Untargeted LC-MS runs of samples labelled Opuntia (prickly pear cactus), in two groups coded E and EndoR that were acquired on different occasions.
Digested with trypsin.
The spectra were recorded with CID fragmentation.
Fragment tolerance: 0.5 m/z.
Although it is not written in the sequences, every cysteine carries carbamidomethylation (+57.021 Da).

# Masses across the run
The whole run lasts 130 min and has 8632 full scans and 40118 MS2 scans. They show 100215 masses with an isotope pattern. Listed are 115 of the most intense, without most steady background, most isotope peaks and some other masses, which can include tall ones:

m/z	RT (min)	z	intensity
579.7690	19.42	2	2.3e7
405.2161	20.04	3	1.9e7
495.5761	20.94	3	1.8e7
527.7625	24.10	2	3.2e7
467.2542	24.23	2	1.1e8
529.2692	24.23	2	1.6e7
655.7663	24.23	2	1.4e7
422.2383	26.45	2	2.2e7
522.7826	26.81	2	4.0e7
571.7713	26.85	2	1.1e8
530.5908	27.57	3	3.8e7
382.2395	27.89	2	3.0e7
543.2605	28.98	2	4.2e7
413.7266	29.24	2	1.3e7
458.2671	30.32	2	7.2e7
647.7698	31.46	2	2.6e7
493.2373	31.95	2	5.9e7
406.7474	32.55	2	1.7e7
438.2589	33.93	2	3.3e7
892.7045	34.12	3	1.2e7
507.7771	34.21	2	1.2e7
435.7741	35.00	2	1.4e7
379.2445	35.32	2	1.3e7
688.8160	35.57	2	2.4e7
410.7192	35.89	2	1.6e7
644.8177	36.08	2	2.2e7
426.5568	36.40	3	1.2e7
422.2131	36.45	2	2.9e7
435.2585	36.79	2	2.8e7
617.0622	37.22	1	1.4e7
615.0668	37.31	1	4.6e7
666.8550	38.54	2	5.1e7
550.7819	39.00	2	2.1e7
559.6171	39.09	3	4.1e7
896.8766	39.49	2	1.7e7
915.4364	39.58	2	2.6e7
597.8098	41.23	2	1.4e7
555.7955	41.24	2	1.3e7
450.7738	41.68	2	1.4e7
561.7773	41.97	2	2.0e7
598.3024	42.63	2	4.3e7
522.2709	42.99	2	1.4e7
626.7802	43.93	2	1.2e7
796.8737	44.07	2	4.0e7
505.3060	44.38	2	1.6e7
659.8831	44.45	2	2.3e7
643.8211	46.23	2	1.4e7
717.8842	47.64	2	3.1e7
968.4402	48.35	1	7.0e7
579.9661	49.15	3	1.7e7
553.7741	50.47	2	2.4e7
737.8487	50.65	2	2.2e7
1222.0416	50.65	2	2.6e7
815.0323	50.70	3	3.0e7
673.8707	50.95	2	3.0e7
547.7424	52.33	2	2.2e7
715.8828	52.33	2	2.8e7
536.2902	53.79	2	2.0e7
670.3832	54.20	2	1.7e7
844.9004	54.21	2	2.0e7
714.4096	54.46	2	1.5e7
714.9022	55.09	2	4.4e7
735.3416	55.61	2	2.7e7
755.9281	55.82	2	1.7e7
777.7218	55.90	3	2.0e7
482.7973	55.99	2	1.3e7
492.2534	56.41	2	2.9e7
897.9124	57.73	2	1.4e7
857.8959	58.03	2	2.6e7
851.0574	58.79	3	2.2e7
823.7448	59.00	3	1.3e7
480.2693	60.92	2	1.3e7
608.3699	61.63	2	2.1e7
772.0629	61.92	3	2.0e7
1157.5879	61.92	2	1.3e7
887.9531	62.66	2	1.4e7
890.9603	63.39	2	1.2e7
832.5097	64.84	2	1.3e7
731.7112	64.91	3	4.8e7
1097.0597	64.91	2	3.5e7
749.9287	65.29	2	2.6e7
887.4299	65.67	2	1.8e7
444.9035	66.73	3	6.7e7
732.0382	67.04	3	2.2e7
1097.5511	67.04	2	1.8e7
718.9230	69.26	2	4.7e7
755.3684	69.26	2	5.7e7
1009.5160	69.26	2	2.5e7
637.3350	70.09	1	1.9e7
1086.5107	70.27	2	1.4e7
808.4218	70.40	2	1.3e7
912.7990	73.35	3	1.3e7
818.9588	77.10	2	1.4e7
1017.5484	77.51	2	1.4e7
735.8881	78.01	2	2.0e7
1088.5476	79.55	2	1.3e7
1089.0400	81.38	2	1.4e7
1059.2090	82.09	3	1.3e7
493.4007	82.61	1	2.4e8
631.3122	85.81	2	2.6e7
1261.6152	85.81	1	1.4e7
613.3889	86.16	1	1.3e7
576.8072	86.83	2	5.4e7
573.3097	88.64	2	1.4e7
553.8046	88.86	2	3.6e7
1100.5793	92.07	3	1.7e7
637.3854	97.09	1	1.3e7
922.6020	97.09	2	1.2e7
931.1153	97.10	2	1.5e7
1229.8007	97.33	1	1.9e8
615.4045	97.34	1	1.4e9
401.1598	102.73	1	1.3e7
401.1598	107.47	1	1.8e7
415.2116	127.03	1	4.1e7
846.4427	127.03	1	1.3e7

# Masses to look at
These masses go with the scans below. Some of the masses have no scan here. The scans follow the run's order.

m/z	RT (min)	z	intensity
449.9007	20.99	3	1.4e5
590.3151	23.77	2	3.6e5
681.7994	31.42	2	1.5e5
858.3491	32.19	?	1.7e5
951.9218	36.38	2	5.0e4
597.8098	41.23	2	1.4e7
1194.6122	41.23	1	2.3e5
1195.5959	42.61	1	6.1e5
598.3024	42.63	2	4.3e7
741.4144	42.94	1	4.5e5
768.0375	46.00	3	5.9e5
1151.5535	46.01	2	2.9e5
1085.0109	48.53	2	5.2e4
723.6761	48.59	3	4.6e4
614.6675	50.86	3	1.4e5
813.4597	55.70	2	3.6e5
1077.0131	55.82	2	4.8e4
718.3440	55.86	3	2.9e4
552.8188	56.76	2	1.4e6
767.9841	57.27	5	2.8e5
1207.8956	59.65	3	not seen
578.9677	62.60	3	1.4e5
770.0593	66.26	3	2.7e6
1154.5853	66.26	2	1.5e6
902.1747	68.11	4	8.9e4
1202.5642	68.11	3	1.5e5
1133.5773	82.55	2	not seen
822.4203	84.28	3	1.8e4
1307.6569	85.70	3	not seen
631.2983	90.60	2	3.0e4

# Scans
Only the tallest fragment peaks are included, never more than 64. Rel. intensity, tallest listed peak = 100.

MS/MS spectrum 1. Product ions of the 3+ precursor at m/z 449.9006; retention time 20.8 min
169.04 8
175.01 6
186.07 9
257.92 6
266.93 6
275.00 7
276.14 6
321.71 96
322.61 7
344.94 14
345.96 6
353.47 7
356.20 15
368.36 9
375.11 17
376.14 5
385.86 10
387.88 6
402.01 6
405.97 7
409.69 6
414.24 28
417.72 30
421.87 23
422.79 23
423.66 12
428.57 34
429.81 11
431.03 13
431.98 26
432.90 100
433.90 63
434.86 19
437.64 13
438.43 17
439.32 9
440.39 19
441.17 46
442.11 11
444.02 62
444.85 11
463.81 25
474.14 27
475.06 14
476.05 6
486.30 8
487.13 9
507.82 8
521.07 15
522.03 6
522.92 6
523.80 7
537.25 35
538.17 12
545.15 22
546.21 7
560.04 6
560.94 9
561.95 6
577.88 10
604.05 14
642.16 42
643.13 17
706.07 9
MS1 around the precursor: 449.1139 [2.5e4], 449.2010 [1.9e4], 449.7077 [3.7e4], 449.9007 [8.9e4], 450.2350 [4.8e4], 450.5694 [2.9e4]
Marked peaks:
175.01  y1 +R
375.11  y3 +VT
474.14  y4 +V
545.15  y5 +A
642.16  y6 +P
321.71  y6²⁺
385.86  y7²⁺ +K
414.24  y8²⁺ +G
463.81  y9²⁺ +V
537.25  y10²⁺ +M(+15.99)
275.00  b2 +CN
421.87  b3 +M(+15.99)
521.07  b4 +V
706.07  b6 +GK
353.47  b6²⁺
402.01  b7²⁺ +P
437.64  b8²⁺ +A
487.13  b9²⁺ +V
560.04  b5-H2O
428.57  b8-H2O²⁺
444.02  parent-H2O³⁺
376.14  y3+i
522.03  b4+i
546.21  y5+i
643.13  y6+i
Top candidate: CNM(+15.99)VGKPAVVTR
Match confidence: firm

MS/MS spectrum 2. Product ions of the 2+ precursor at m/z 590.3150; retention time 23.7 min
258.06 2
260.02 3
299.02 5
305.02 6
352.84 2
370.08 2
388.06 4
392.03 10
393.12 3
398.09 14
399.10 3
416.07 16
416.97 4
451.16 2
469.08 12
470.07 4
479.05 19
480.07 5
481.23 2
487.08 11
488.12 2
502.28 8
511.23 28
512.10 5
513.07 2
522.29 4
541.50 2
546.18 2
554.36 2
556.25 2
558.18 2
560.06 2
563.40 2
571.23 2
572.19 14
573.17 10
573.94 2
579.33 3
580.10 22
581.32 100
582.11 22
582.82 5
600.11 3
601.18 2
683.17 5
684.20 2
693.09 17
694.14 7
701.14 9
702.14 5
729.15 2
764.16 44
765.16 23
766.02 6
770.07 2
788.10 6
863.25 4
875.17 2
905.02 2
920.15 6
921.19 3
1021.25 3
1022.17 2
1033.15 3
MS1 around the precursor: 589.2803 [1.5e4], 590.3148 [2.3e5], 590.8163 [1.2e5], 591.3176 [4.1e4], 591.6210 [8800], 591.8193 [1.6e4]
Marked peaks:
305.02  y3 +GTK
392.03  y4 +S
479.05  y5 +S
580.10  y6 +T
693.09  y7 +I
764.16  y8 +A
863.25  y9 +V
511.23  y11²⁺ +TG
260.02  b3 +SAT
416.07  b5 +GV
487.08  b6 +A
600.11  b7 +I
701.14  b8 +T
788.10  b9 +S
875.17  b10 +S
502.28  y11-H2O²⁺
299.02  b4-H2O
398.09  b5-H2O
469.08  b6-H2O
683.17  b8-H2O
388.06  a5
572.19  a7
581.32  parent-H2O²⁺
393.12  y4+i
399.10  b5-H2O+i
416.97  b5+i
470.07  b6-H2O+i
480.07  y5+i
488.12  b6+i
694.14  y7+i
702.14  b8+i
765.16  y8+i
Top candidate: SATGVAITSSGTK
Match confidence: firm

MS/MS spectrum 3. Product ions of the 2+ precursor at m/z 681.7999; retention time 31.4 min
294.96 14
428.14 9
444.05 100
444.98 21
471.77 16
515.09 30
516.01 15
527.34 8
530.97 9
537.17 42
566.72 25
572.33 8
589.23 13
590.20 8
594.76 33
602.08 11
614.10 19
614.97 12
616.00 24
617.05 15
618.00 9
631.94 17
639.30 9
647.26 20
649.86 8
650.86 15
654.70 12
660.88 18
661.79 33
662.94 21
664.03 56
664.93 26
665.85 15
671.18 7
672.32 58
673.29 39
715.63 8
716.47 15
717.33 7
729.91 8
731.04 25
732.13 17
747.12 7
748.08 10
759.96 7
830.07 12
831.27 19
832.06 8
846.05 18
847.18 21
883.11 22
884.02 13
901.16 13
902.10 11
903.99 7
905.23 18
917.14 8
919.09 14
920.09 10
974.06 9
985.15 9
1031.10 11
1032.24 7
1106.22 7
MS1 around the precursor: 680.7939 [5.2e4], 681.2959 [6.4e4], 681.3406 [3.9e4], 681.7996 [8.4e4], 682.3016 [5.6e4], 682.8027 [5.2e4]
Marked peaks:
444.05  y4
515.09  y5 +A
616.00  y6 +T
731.04  y7 +D
917.14  y8 +W
974.06  y9 +G
1031.10  y10 +G
566.72  y11²⁺ +T
631.94  b6
747.12  b7 +D
919.09  b9 +TA
614.10  b6-H2O
830.07  b8-H2O
901.16  b9-H2O
672.32  parent-H2O²⁺
444.98  y4+i
920.09  b9+i
1032.24  y10+i
Top candidate: ETTGGWDTAPDGR
Match confidence: firm

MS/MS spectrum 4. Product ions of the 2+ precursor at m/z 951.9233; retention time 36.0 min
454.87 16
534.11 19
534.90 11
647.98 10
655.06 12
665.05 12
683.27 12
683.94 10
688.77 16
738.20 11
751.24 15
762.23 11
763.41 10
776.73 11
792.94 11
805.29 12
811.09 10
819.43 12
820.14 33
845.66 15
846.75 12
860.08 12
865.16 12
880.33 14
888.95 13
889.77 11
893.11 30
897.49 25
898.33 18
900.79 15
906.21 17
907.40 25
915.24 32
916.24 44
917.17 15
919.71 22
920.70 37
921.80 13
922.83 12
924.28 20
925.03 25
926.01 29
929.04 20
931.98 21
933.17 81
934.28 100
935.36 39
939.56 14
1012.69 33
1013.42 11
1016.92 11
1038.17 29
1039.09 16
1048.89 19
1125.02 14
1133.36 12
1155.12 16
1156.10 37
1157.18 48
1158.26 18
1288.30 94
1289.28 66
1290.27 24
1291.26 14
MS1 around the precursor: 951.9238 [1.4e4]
Marked peaks: nothing assigned
Top candidate: unidentified

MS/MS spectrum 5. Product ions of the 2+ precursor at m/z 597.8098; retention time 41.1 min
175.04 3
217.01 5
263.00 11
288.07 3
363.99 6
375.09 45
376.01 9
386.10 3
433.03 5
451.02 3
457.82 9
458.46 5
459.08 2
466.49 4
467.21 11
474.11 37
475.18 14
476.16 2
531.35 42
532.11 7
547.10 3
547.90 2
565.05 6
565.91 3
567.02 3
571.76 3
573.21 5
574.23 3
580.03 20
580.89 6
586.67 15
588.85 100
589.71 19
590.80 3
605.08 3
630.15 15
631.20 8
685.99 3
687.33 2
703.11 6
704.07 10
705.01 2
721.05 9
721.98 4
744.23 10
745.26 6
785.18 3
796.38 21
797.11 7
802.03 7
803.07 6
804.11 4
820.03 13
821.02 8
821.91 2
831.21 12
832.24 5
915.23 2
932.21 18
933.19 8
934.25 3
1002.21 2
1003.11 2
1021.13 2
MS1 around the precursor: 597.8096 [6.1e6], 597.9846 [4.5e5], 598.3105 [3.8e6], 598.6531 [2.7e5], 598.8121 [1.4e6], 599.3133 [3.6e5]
Marked peaks:
175.04  y1 +R
288.07  y2 +I
375.09  y3 +S
474.11  y4 +V
573.21  y5 +V
630.15  y6 +G
744.23  y7 +N
831.21  y8 +S
932.21  y9 +T
263.00  b2 +FD
363.99  b3 +T
451.02  b4 +S
565.05  b5 +N
721.05  b7 +GV
820.03  b8 +V
915.23  y9-NH3
457.82  y9-H2O²⁺
433.03  b4-H2O
547.10  b5-H2O
605.08  b6-NH3
703.11  b7-H2O
704.07  b7-NH3
802.03  b8-H2O
1002.21  b10-H2O
588.85  parent-H2O²⁺
376.01  y3+i
475.18  y4+i
705.01  b7-NH3+i
721.98  b7+i
745.26  y7+i
821.02  b8+i
832.24  y8+i
933.19  y9+i
Top candidate: FDTSNGVVSIR
Match confidence: firm

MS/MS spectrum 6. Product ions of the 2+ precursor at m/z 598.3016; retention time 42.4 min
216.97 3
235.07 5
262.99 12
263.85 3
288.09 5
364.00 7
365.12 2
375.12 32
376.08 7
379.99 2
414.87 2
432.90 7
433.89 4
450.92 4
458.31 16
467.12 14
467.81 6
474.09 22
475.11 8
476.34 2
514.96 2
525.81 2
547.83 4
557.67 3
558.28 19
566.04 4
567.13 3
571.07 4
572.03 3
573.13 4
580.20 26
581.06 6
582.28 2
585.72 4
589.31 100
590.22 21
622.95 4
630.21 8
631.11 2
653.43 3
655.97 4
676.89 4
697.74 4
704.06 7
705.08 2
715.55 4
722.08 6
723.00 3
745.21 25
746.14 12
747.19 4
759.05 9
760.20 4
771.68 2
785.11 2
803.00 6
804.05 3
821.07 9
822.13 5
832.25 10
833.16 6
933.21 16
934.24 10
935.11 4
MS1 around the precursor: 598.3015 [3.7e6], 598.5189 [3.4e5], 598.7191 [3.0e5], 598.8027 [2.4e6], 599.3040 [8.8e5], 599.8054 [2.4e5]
Relative to scan 5, the neutral mass is about 0.98 Da heavier. Shared peaks include scan 5's b2, b3, b4, y2, y3, y4, y5 and y6.
Marked peaks:
288.09  y2 +IR
375.12  y3 +S
474.09  y4 +V
573.13  y5 +V
630.21  y6 +G
745.21  y7 +N(+0.98)
832.25  y8 +S
933.21  y9 +T
467.12  y9²⁺
262.99  b2 +FD
364.00  b3 +T
450.92  b4 +S
566.04  b5 +N(+0.98)
622.95  b6 +G
722.08  b7 +V
821.07  b8 +V
432.90  b4-H2O
704.06  b7-H2O
589.31  parent-H2O²⁺
365.12  b3+i
376.08  y3+i
475.11  y4+i
631.11  y6+i
723.00  b7+i
746.14  y7+i
822.13  b8+i
833.16  y8+i
934.24  y9+i
Top candidate: FDTSN(+0.98)GVVSIR
Match confidence: firm

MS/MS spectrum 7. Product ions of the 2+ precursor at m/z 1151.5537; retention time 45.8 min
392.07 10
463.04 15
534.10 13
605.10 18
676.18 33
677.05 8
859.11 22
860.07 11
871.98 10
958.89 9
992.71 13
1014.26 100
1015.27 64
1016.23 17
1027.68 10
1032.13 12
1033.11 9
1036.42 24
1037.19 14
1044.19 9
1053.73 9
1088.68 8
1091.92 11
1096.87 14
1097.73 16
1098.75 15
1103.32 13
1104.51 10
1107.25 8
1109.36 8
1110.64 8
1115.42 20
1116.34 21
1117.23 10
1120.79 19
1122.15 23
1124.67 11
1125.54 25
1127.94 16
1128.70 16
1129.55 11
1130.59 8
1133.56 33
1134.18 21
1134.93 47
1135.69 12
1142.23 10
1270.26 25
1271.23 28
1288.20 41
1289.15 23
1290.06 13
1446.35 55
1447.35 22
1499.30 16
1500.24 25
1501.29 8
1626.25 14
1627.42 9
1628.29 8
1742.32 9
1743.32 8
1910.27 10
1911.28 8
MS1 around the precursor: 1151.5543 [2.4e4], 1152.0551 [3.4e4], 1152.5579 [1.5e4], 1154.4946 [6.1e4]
Marked peaks:
392.07  y4
463.04  y5 +A
534.10  y6 +A
605.10  y7 +A
676.18  y8 +A
1014.26  y11 +PQI
1499.30  y16
871.98  y19²⁺ +GGE
992.71  y21²⁺ +IE
1036.42  y22²⁺ +S
1032.13  b11
1288.20  b13 +QQ
1271.23  b13-NH3
1270.26  b13-H2O or y13
677.05  y8+i
1015.27  y11+i
1033.11  b11+i
1289.15  b13+i
Top candidate: MVSIEGGEGGDQQPQIAAAATSGK
Match confidence: firm

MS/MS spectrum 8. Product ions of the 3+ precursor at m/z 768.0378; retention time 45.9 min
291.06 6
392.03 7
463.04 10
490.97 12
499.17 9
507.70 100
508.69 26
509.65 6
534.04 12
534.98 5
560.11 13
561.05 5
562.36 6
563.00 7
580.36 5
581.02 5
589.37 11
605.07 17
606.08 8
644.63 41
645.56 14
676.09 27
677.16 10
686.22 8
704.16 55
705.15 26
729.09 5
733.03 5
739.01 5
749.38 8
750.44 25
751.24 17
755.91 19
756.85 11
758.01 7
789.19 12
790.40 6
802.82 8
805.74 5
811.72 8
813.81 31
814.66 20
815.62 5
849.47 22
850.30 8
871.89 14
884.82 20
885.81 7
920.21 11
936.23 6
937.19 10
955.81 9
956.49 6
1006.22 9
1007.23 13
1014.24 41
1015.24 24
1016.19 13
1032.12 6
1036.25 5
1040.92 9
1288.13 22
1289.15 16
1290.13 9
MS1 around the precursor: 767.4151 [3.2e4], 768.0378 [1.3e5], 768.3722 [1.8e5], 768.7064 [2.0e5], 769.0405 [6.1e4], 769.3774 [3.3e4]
The same neutral mass as scan 7, at another charge and at about the same time. The peaks in common include scan 7's y4, y5, y6, y7, y8, y11, y19²⁺ and y22²⁺.
Marked peaks:
291.06  y3 +SGK
392.03  y4 +T
463.04  y5 +A
534.04  y6 +A
605.07  y7 +A
676.09  y8 +A
789.19  y9 +I
1014.24  y11 +PQ
507.70  y11²⁺
750.44  y16²⁺
871.89  y19²⁺ +GGE
936.23  y20²⁺ +E
1036.25  y22²⁺ +SI
560.11  b5
1032.12  b11
1288.13  b13 +QQ
644.63  b13²⁺
813.81  b16²⁺ +PQI
849.47  b17²⁺ +A
884.82  b18²⁺ +A
920.21  b19²⁺ +A
955.81  b20²⁺ +A
1006.22  b21²⁺ +T
1040.92  b22-H2O²⁺
534.98  y6+i
561.05  b5+i
606.08  y7+i
677.16  y8+i
1015.24  y11+i
1289.15  b13+i
Top candidate: MVSIEGGEGGDQQPQIAAAATSGK
Match confidence: firm

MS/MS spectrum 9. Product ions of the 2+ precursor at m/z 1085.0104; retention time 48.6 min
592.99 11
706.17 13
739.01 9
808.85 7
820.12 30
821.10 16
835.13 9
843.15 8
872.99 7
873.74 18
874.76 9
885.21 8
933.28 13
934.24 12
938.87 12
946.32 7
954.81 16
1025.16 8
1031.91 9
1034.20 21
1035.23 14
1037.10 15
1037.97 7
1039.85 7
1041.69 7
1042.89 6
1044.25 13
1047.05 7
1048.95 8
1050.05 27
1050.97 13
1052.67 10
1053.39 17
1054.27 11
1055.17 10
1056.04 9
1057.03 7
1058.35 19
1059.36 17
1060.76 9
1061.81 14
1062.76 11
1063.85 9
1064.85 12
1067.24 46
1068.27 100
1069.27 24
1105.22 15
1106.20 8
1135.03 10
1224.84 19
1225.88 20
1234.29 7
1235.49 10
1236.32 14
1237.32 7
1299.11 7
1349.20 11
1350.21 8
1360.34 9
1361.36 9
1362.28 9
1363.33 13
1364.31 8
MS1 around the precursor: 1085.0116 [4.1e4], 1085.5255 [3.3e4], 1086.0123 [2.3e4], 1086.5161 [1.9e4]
Marked peaks:
592.99  y5
706.17  y6 +L
820.12  y7 +N
933.28  y8 +L
1034.20  y9 +T
1105.22  y10 +A
1234.29  y11 +E
1363.33  y12 +E
954.81  y18²⁺
1236.32  b12
1047.05  b10-NH3
821.10  y7+i
1035.23  y9+i
1106.20  y10+i
1237.32  b12+i
1364.31  y12+i
Top candidate: FLSGGQSEEEATLNLNAM(+15.99)NK
Match confidence: good

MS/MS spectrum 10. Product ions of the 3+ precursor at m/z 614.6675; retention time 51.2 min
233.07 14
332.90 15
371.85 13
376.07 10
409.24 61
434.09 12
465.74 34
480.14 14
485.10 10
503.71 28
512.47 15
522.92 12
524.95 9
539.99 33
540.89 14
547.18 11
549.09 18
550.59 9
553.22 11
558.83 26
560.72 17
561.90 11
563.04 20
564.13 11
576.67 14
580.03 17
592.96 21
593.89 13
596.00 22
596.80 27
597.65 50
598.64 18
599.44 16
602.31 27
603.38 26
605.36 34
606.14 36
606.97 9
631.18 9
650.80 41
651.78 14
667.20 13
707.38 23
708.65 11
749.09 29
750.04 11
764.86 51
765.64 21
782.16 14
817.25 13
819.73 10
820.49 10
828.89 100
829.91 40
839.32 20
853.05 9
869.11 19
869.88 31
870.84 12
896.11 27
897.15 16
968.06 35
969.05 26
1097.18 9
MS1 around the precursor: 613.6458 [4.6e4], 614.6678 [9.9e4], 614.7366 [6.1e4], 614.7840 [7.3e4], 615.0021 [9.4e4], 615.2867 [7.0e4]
Marked peaks:
409.24  y7²⁺
465.74  y8²⁺ +L
558.83  y10²⁺ +AD
650.80  y12²⁺ +AL
707.38  y13²⁺ +I
764.86  y14²⁺ +D
828.89  y15²⁺ +Q
Top candidate: NAQDIALADLPPTHPIR
Match confidence: firm

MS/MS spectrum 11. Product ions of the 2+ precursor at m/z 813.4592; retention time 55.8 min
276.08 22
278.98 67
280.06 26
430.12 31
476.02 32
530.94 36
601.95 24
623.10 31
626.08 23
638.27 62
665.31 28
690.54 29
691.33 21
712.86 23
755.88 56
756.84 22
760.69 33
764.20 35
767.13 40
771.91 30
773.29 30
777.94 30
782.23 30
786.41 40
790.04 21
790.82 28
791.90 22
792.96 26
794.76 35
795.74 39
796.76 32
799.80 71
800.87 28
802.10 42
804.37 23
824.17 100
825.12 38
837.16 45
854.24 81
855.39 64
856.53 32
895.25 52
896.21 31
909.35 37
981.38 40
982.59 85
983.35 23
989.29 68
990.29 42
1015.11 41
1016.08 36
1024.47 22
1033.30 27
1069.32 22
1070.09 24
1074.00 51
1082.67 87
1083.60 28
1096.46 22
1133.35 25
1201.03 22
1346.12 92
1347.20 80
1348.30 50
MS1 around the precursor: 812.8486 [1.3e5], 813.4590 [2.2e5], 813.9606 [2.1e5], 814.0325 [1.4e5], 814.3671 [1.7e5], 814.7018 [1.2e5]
Marked peaks:
430.12  y4
854.24  y8
982.59  y9 +K
712.86  y13²⁺
755.88  y14²⁺ +S
530.94  b5
626.08  b6-H2O
804.37  parent-H2O²⁺
Top candidate: DSQEALKPLVDVAIK
Match confidence: fair
Close rivals: DSQEALKPLVDVALK - speculative
I/L variants: identical fragment masses.

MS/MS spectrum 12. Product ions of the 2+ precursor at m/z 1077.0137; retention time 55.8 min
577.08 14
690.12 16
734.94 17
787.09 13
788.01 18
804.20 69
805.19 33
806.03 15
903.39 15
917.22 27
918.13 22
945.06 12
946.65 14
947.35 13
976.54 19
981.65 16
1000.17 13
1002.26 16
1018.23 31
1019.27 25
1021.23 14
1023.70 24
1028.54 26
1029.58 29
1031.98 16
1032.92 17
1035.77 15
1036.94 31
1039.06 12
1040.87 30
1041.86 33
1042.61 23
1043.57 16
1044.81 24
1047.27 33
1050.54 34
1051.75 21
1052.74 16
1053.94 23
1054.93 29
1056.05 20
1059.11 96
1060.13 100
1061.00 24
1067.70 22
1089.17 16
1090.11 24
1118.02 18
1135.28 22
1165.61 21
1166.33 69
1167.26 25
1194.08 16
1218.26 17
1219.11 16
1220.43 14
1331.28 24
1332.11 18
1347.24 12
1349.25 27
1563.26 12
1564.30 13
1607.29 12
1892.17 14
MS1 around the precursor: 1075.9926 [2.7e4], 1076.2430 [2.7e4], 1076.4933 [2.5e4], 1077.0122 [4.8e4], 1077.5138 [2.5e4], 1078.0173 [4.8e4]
Compared with scan 9, this peptide measures about 15.99 Da lighter. Shifted by that mass: scan 9's y5 to 577.08, y6 to 690.12, y7 to 804.20, y9 to 1018.23, y10 to 1089.17.
Marked peaks:
577.08  y5
690.12  y6 +L
804.20  y7 +N
1018.23  y9 +TL
1089.17  y10 +A
1347.24  y12 +EE
1563.26  y14 +SE
903.39  y17²⁺ +GGQ
946.65  y18²⁺ +S
1135.28  b11
1349.25  b13 +TL
787.09  y7-NH3
788.01  b8-H2O
1047.27  b10-NH3
1331.28  b13-H2O
917.22  y8 or b9-H2O
1218.26  y11 or b12-H2O
1067.70  parent-H2O²⁺
805.19  y7+i
1019.27  y9+i
1332.11  b13-H2O+i
1564.30  y14+i
Top candidate: FLSGGQSEEEATLNLNAMNK
Match confidence: firm

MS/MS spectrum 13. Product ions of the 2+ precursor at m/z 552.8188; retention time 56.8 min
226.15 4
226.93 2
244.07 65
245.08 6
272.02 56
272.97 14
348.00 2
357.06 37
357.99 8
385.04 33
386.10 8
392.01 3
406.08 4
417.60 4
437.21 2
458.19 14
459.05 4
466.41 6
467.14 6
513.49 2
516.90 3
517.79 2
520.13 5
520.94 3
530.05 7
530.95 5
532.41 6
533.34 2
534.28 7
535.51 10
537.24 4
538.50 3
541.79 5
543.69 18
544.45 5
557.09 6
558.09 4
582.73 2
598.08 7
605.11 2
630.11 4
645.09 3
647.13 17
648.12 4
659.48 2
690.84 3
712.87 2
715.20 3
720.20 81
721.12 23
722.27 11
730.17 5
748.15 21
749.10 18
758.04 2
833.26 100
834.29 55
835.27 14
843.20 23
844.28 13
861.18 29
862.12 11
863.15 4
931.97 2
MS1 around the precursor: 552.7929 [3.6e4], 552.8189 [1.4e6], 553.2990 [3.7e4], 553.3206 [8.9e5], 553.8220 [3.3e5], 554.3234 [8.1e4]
Marked peaks:
244.07  y2 +PK
357.06  y3 +I
458.19  y4 +T
557.09  y5 +V
720.20  y6 +Y
833.26  y7 +L
272.02  b3 +DGV
385.04  b4 +L
647.13  b6 +YV
748.15  b7 +T
861.18  b8 +I
530.05  b5-H2O
730.17  b7-H2O
843.20  b8-H2O
543.69  parent-H2O²⁺
357.99  y3+i
386.10  b4+i
459.05  y4+i
648.12  b6+i
721.12  y6+i
834.29  y7+i
844.28  b8-H2O+i
862.12  b8+i
Top candidate: DGVLYVTIPK
Match confidence: firm

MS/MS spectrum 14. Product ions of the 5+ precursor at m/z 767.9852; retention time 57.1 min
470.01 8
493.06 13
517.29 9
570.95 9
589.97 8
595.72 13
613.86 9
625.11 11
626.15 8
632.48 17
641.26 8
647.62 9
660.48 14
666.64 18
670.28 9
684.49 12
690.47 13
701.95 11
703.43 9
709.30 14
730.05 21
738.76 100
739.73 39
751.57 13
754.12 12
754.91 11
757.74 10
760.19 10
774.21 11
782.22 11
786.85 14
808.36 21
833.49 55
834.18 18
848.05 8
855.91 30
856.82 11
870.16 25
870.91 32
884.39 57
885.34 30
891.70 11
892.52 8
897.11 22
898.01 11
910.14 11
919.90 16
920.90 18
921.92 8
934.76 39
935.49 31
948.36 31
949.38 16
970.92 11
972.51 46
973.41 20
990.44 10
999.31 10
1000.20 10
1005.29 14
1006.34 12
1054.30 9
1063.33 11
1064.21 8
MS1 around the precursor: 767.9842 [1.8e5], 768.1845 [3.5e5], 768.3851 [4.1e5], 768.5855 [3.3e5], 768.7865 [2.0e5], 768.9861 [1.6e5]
Marked peaks:
641.26  y11²⁺
855.91  y15²⁺
884.39  y16²⁺ +G
948.36  y18²⁺ +GA
1005.29  y19²⁺ +I
934.76  y26³⁺
972.51  y27³⁺ +I
970.92  b18²⁺
Top candidate: EAASFTSQVIIM(+15.99)NHPGQIGAGYAPVLDCHTSHIAVK
Match confidence: good

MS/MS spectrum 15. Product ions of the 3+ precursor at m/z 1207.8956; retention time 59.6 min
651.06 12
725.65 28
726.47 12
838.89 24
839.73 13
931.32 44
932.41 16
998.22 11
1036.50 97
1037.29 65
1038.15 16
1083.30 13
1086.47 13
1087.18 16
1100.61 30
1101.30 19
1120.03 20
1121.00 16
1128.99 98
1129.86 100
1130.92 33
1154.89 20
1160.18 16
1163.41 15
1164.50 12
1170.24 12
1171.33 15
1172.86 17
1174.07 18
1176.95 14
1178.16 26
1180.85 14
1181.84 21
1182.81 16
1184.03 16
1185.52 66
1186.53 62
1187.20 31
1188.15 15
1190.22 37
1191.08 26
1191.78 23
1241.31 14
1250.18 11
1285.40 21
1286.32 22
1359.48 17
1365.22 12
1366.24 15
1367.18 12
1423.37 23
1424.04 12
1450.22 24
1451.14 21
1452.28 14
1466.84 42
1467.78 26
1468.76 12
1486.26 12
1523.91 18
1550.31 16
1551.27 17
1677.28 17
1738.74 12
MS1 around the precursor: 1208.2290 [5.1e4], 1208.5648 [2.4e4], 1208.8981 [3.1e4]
Marked peaks:
838.89  y14²⁺
931.32  y16²⁺ +PS
1036.50  y18²⁺ +PN
1100.61  y19²⁺ +K
1128.99  y20²⁺ +G
1185.52  y21²⁺ +I
1285.40  y23²⁺ +AQ
1423.37  y25²⁺ +EM(+15.99)
1466.84  y26²⁺ +S
1086.47  b20²⁺
1486.26  b27²⁺
1738.74  b31²⁺
1190.22  b22-H2O²⁺
Top candidate: FLDNSLSEM(+15.99)AQIGKPNPSPEPQETCAICCLAK
Match confidence: good

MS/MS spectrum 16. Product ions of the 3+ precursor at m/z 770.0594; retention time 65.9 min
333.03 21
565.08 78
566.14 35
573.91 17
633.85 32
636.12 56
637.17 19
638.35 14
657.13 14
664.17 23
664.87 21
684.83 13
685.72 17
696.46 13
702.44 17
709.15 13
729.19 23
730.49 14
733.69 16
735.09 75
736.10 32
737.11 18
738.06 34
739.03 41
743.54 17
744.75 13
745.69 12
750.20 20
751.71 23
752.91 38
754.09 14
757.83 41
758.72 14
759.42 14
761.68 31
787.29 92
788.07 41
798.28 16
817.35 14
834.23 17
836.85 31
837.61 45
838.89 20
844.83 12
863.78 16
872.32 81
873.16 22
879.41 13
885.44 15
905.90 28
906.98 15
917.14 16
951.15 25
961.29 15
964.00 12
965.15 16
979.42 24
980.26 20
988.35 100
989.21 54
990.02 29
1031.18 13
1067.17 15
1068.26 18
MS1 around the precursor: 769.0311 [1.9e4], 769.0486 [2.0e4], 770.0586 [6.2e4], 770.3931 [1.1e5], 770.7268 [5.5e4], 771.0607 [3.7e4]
Marked peaks:
565.08  y5
636.12  y6 +A
735.09  y7 +V
834.23  y8 +V
988.35  y20²⁺
333.03  b3 +GFQ
738.06  b15²⁺
787.29  b16²⁺ +V
836.85  b17²⁺ +V
872.32  b18²⁺ +A
566.14  y5+i
637.17  y6+i
736.10  y7+i
Top candidate: GFQPSPYEVLGGGANVVAPGYTK
Match confidence: good

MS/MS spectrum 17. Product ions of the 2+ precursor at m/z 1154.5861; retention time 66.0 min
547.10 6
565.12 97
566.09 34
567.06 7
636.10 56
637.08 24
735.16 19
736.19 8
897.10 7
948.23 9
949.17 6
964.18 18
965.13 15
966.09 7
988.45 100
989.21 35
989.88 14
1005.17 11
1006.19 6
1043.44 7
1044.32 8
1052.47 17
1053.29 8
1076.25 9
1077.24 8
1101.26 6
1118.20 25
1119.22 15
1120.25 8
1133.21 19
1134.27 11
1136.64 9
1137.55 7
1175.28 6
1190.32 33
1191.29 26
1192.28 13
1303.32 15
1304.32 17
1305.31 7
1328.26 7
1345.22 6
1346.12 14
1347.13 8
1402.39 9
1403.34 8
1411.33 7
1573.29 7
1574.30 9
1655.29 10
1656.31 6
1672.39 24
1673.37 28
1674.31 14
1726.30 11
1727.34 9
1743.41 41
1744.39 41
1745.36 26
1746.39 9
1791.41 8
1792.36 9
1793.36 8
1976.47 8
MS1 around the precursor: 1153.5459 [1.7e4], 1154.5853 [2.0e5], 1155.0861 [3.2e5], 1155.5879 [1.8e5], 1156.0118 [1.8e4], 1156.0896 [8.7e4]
Same neutral mass as scan 16, in a different charge state and at about the same time. Recurring here: that scan's y5, y6, y7 and y20²⁺.
Marked peaks:
565.12  y5
636.10  y6 +A
735.16  y7 +V
948.23  y9 +NV
1076.25  y11 +GA
1133.21  y12 +G
1190.32  y13 +G
1303.32  y14 +L
1402.39  y15 +V
988.45  y20²⁺
1052.47  y21²⁺ +Q
1005.17  b9
1118.20  b10 +L
1175.28  b11 +G
1573.29  b16
1672.39  b17 +V
1743.41  b18 +A
547.10  y5-H2O
1043.44  y21-H2O²⁺
1101.26  b10-NH3
566.09  y5+i
637.08  y6+i
736.19  y7+i
949.17  y9+i
1006.19  b9+i
1119.22  b10+i
1134.27  y12+i
1191.29  y13+i
1403.34  y15+i
1673.37  b17+i
1744.39  b18+i
Top candidate: GFQPSPYEVLGGGANVVAPGYTK
Match confidence: firm

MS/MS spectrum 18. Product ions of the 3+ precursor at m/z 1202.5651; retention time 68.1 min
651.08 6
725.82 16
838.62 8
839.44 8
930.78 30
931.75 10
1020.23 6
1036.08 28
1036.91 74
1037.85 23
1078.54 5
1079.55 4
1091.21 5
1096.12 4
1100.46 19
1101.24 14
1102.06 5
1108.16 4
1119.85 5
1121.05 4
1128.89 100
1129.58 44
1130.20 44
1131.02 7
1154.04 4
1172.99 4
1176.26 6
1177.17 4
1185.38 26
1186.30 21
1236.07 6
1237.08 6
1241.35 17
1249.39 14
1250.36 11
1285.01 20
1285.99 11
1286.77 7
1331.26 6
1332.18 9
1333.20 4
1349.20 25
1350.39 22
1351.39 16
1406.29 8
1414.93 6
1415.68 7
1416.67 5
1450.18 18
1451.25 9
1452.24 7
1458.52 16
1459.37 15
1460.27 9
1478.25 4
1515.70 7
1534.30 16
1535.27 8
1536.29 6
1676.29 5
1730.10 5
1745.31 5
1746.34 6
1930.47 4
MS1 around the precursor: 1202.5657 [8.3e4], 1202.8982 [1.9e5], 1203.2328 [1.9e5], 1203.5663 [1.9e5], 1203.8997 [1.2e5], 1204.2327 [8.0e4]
Compared with scan 15, this peptide measures about 15.99 Da lighter. Shared peaks include that scan's y14²⁺, y18²⁺, y19²⁺, y20²⁺, y21²⁺ and y23²⁺. Shifted by that mass, divided by the ion's charge: that scan's y25²⁺ to 1414.93, y26²⁺ to 1458.52.
Marked peaks:
651.08  y5
1096.12  y9
1450.18  y12 +PQE
725.82  y12²⁺
1676.29  y14 +PE
838.62  y14²⁺
930.78  y16²⁺ +PS
1036.08  y18²⁺ +PN
1100.46  y19²⁺ +K
1128.89  y20²⁺ +G
1185.38  y21²⁺ +I
1249.39  y22²⁺ +Q
1285.01  y23²⁺ +A
1414.93  y25²⁺ +EM
1458.52  y26²⁺ +S
1108.16  b10
1236.07  b11 +Q
1349.20  b12 +I
1406.29  b13 +G
1534.30  b14 +K
1119.85  y20-H2O²⁺
1176.26  y21-H2O²⁺
1331.26  b12-H2O
1332.18  b12-NH3
1333.20  b12-NH3+i
1451.25  y12+i
1535.27  b14+i
Top candidate: FLDNSLSEMAQIGKPNPSPEPQETCAICCLAK
Match confidence: firm

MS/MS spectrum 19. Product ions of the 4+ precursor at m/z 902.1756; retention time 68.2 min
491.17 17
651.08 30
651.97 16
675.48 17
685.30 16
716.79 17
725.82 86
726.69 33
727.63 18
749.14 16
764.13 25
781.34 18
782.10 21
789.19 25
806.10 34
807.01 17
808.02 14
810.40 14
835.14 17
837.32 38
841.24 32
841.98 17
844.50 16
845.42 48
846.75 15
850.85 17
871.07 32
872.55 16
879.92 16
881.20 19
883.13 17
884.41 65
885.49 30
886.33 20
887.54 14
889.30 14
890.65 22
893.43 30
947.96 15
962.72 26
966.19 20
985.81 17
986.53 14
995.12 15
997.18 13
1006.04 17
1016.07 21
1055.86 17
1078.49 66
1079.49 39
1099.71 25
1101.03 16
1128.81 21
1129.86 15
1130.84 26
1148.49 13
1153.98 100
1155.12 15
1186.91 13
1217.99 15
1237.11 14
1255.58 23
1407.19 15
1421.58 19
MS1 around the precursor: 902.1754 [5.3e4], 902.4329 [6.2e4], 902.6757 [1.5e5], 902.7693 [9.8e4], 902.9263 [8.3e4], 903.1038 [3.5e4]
Marked peaks:
491.17  y4
651.08  y5 +C
725.82  y12²⁺
1153.98  y31³⁺
1078.49  b20²⁺
1255.58  b23²⁺ +PQE
1421.58  b26²⁺ +TCA
889.30  b8-NH3
651.97  y5+i
Top candidate: FLDNSLSEMAQIGKPNPSPEPQETCAICCLAK
Match confidence: good

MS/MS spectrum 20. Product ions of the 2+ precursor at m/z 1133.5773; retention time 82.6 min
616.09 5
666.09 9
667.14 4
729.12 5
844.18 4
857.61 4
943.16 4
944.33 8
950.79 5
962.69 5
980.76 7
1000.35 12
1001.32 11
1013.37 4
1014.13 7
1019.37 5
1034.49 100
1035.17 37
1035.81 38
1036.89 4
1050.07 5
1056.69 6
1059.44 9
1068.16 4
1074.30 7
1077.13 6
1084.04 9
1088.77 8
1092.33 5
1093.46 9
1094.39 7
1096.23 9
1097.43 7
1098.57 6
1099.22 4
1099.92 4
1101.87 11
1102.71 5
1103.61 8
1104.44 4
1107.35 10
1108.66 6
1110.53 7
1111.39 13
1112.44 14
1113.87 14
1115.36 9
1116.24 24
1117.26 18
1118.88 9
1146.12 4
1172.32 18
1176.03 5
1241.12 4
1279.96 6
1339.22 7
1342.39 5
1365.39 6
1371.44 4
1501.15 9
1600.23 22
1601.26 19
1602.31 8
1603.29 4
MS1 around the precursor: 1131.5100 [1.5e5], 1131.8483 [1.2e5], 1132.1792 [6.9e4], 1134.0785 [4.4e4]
Marked peaks: nothing assigned
Top candidate: no confident match

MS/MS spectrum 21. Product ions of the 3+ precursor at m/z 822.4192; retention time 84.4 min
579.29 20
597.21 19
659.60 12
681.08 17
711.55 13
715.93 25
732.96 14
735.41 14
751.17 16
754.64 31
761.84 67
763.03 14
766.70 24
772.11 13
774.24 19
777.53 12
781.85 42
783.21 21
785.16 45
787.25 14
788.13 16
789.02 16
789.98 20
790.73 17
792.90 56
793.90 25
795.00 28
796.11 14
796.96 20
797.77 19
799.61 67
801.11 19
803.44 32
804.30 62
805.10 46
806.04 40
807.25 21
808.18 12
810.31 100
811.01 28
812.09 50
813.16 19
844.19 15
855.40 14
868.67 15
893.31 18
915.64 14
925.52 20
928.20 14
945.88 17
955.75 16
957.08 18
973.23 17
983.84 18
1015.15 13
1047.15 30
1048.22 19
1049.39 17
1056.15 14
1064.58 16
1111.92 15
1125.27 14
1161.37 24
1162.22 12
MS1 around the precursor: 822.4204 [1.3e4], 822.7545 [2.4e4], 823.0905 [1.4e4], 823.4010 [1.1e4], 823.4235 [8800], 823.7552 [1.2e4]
Marked peaks:
810.31  y14²⁺
754.64  b13²⁺
Top candidate: EILDM(+15.99)LDHPFLPALYASFQTK
Match confidence: good

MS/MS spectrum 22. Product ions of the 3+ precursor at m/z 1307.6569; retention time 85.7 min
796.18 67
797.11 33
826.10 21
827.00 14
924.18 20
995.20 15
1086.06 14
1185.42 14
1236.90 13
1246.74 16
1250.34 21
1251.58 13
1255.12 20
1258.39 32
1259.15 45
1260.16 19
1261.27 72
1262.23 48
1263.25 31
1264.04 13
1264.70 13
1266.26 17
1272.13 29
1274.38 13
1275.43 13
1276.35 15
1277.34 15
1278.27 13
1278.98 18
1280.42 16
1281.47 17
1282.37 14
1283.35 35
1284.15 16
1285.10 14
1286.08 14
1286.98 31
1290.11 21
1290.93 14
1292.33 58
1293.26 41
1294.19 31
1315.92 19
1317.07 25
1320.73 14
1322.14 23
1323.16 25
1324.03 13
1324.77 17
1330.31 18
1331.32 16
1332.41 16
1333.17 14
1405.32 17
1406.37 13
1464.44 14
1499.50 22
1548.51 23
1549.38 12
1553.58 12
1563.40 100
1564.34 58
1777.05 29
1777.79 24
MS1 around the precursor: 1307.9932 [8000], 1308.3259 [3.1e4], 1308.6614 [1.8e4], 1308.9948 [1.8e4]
Marked peaks:
796.18  y8
924.18  y9 +Q
995.20  y10 +A
1292.33  y13 +PSL
1236.90  y23²⁺
1548.51  y28²⁺
826.10  b8
1258.39  b22²⁺
1563.40  b28²⁺
1777.05  b33²⁺
1274.38  y13-H2O
1275.43  y13-NH3
1332.41  b12-H2O
1499.50  y27²⁺ or b27²⁺
797.11  y8+i
827.00  b8+i
1293.26  y13+i
Top candidate: RAVEAEGIPYTYVSSNYFASYFLPSLAQPGATTPPR
Match confidence: good

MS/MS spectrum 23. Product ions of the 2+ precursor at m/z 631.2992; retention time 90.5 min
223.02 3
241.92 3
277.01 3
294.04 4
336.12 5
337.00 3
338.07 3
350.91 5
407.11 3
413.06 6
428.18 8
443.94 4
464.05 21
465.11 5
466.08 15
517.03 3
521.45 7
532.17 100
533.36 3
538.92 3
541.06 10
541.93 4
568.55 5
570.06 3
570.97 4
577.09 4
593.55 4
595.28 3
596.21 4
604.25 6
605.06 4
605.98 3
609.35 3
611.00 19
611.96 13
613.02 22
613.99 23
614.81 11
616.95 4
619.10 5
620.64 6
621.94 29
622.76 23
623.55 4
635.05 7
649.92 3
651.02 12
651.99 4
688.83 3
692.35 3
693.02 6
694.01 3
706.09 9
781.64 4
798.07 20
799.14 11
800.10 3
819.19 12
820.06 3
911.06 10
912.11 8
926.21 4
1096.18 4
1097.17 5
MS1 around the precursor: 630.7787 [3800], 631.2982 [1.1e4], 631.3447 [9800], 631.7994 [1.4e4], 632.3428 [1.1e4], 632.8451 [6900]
Marked peaks:
294.04  y2 +QF
350.91  y3 +G
464.05  y4 +L
611.00  y5 +F
651.02  b6
798.07  b7 +F
911.06  b8 +L
1097.17  y10-NH3
621.94  parent-H2O²⁺
465.11  y4+i
651.99  b6+i
799.14  b7+i
Top candidate: FSDGPFFLGQF
Match confidence: firm

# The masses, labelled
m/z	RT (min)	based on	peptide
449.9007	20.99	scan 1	CNM(+15.99)VGKPAVVTR
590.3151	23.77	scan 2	SATGVAITSSGTK
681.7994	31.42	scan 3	ETTGGWDTAPDGR
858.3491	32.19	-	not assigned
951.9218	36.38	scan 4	not assigned
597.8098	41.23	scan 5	FDTSNGVVSIR
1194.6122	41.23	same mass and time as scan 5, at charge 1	FDTSNGVVSIR
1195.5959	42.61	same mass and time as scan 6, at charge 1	FDTSN(+0.98)GVVSIR
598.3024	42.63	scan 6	FDTSN(+0.98)GVVSIR
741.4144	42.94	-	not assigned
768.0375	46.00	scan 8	MVSIEGGEGGDQQPQIAAAATSGK
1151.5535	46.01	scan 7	MVSIEGGEGGDQQPQIAAAATSGK
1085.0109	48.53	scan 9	FLSGGQSEEEATLNLNAM(+15.99)NK
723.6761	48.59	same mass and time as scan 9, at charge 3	FLSGGQSEEEATLNLNAM(+15.99)NK
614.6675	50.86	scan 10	NAQDIALADLPPTHPIR
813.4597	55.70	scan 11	DSQEALKPLVDVAIK (I or L uncertain)
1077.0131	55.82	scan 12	FLSGGQSEEEATLNLNAMNK
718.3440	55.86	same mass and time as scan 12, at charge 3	FLSGGQSEEEATLNLNAMNK
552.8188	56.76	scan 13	DGVLYVTIPK
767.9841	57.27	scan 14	EAASFTSQVIIM(+15.99)NHPGQIGAGYAPVLDCHTSHIAVK
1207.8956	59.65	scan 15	FLDNSLSEM(+15.99)AQIGKPNPSPEPQETCAICCLAK
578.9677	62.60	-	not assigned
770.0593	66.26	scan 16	GFQPSPYEVLGGGANVVAPGYTK
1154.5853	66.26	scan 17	GFQPSPYEVLGGGANVVAPGYTK
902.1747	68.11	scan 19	FLDNSLSEMAQIGKPNPSPEPQETCAICCLAK
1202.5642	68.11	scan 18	FLDNSLSEMAQIGKPNPSPEPQETCAICCLAK
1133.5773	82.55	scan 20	not assigned
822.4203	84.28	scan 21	EILDM(+15.99)LDHPFLPALYASFQTK
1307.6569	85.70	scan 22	RAVEAEGIPYTYVSSNYFASYFLPSLAQPGATTPPR
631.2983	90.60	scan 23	FSDGPFFLGQF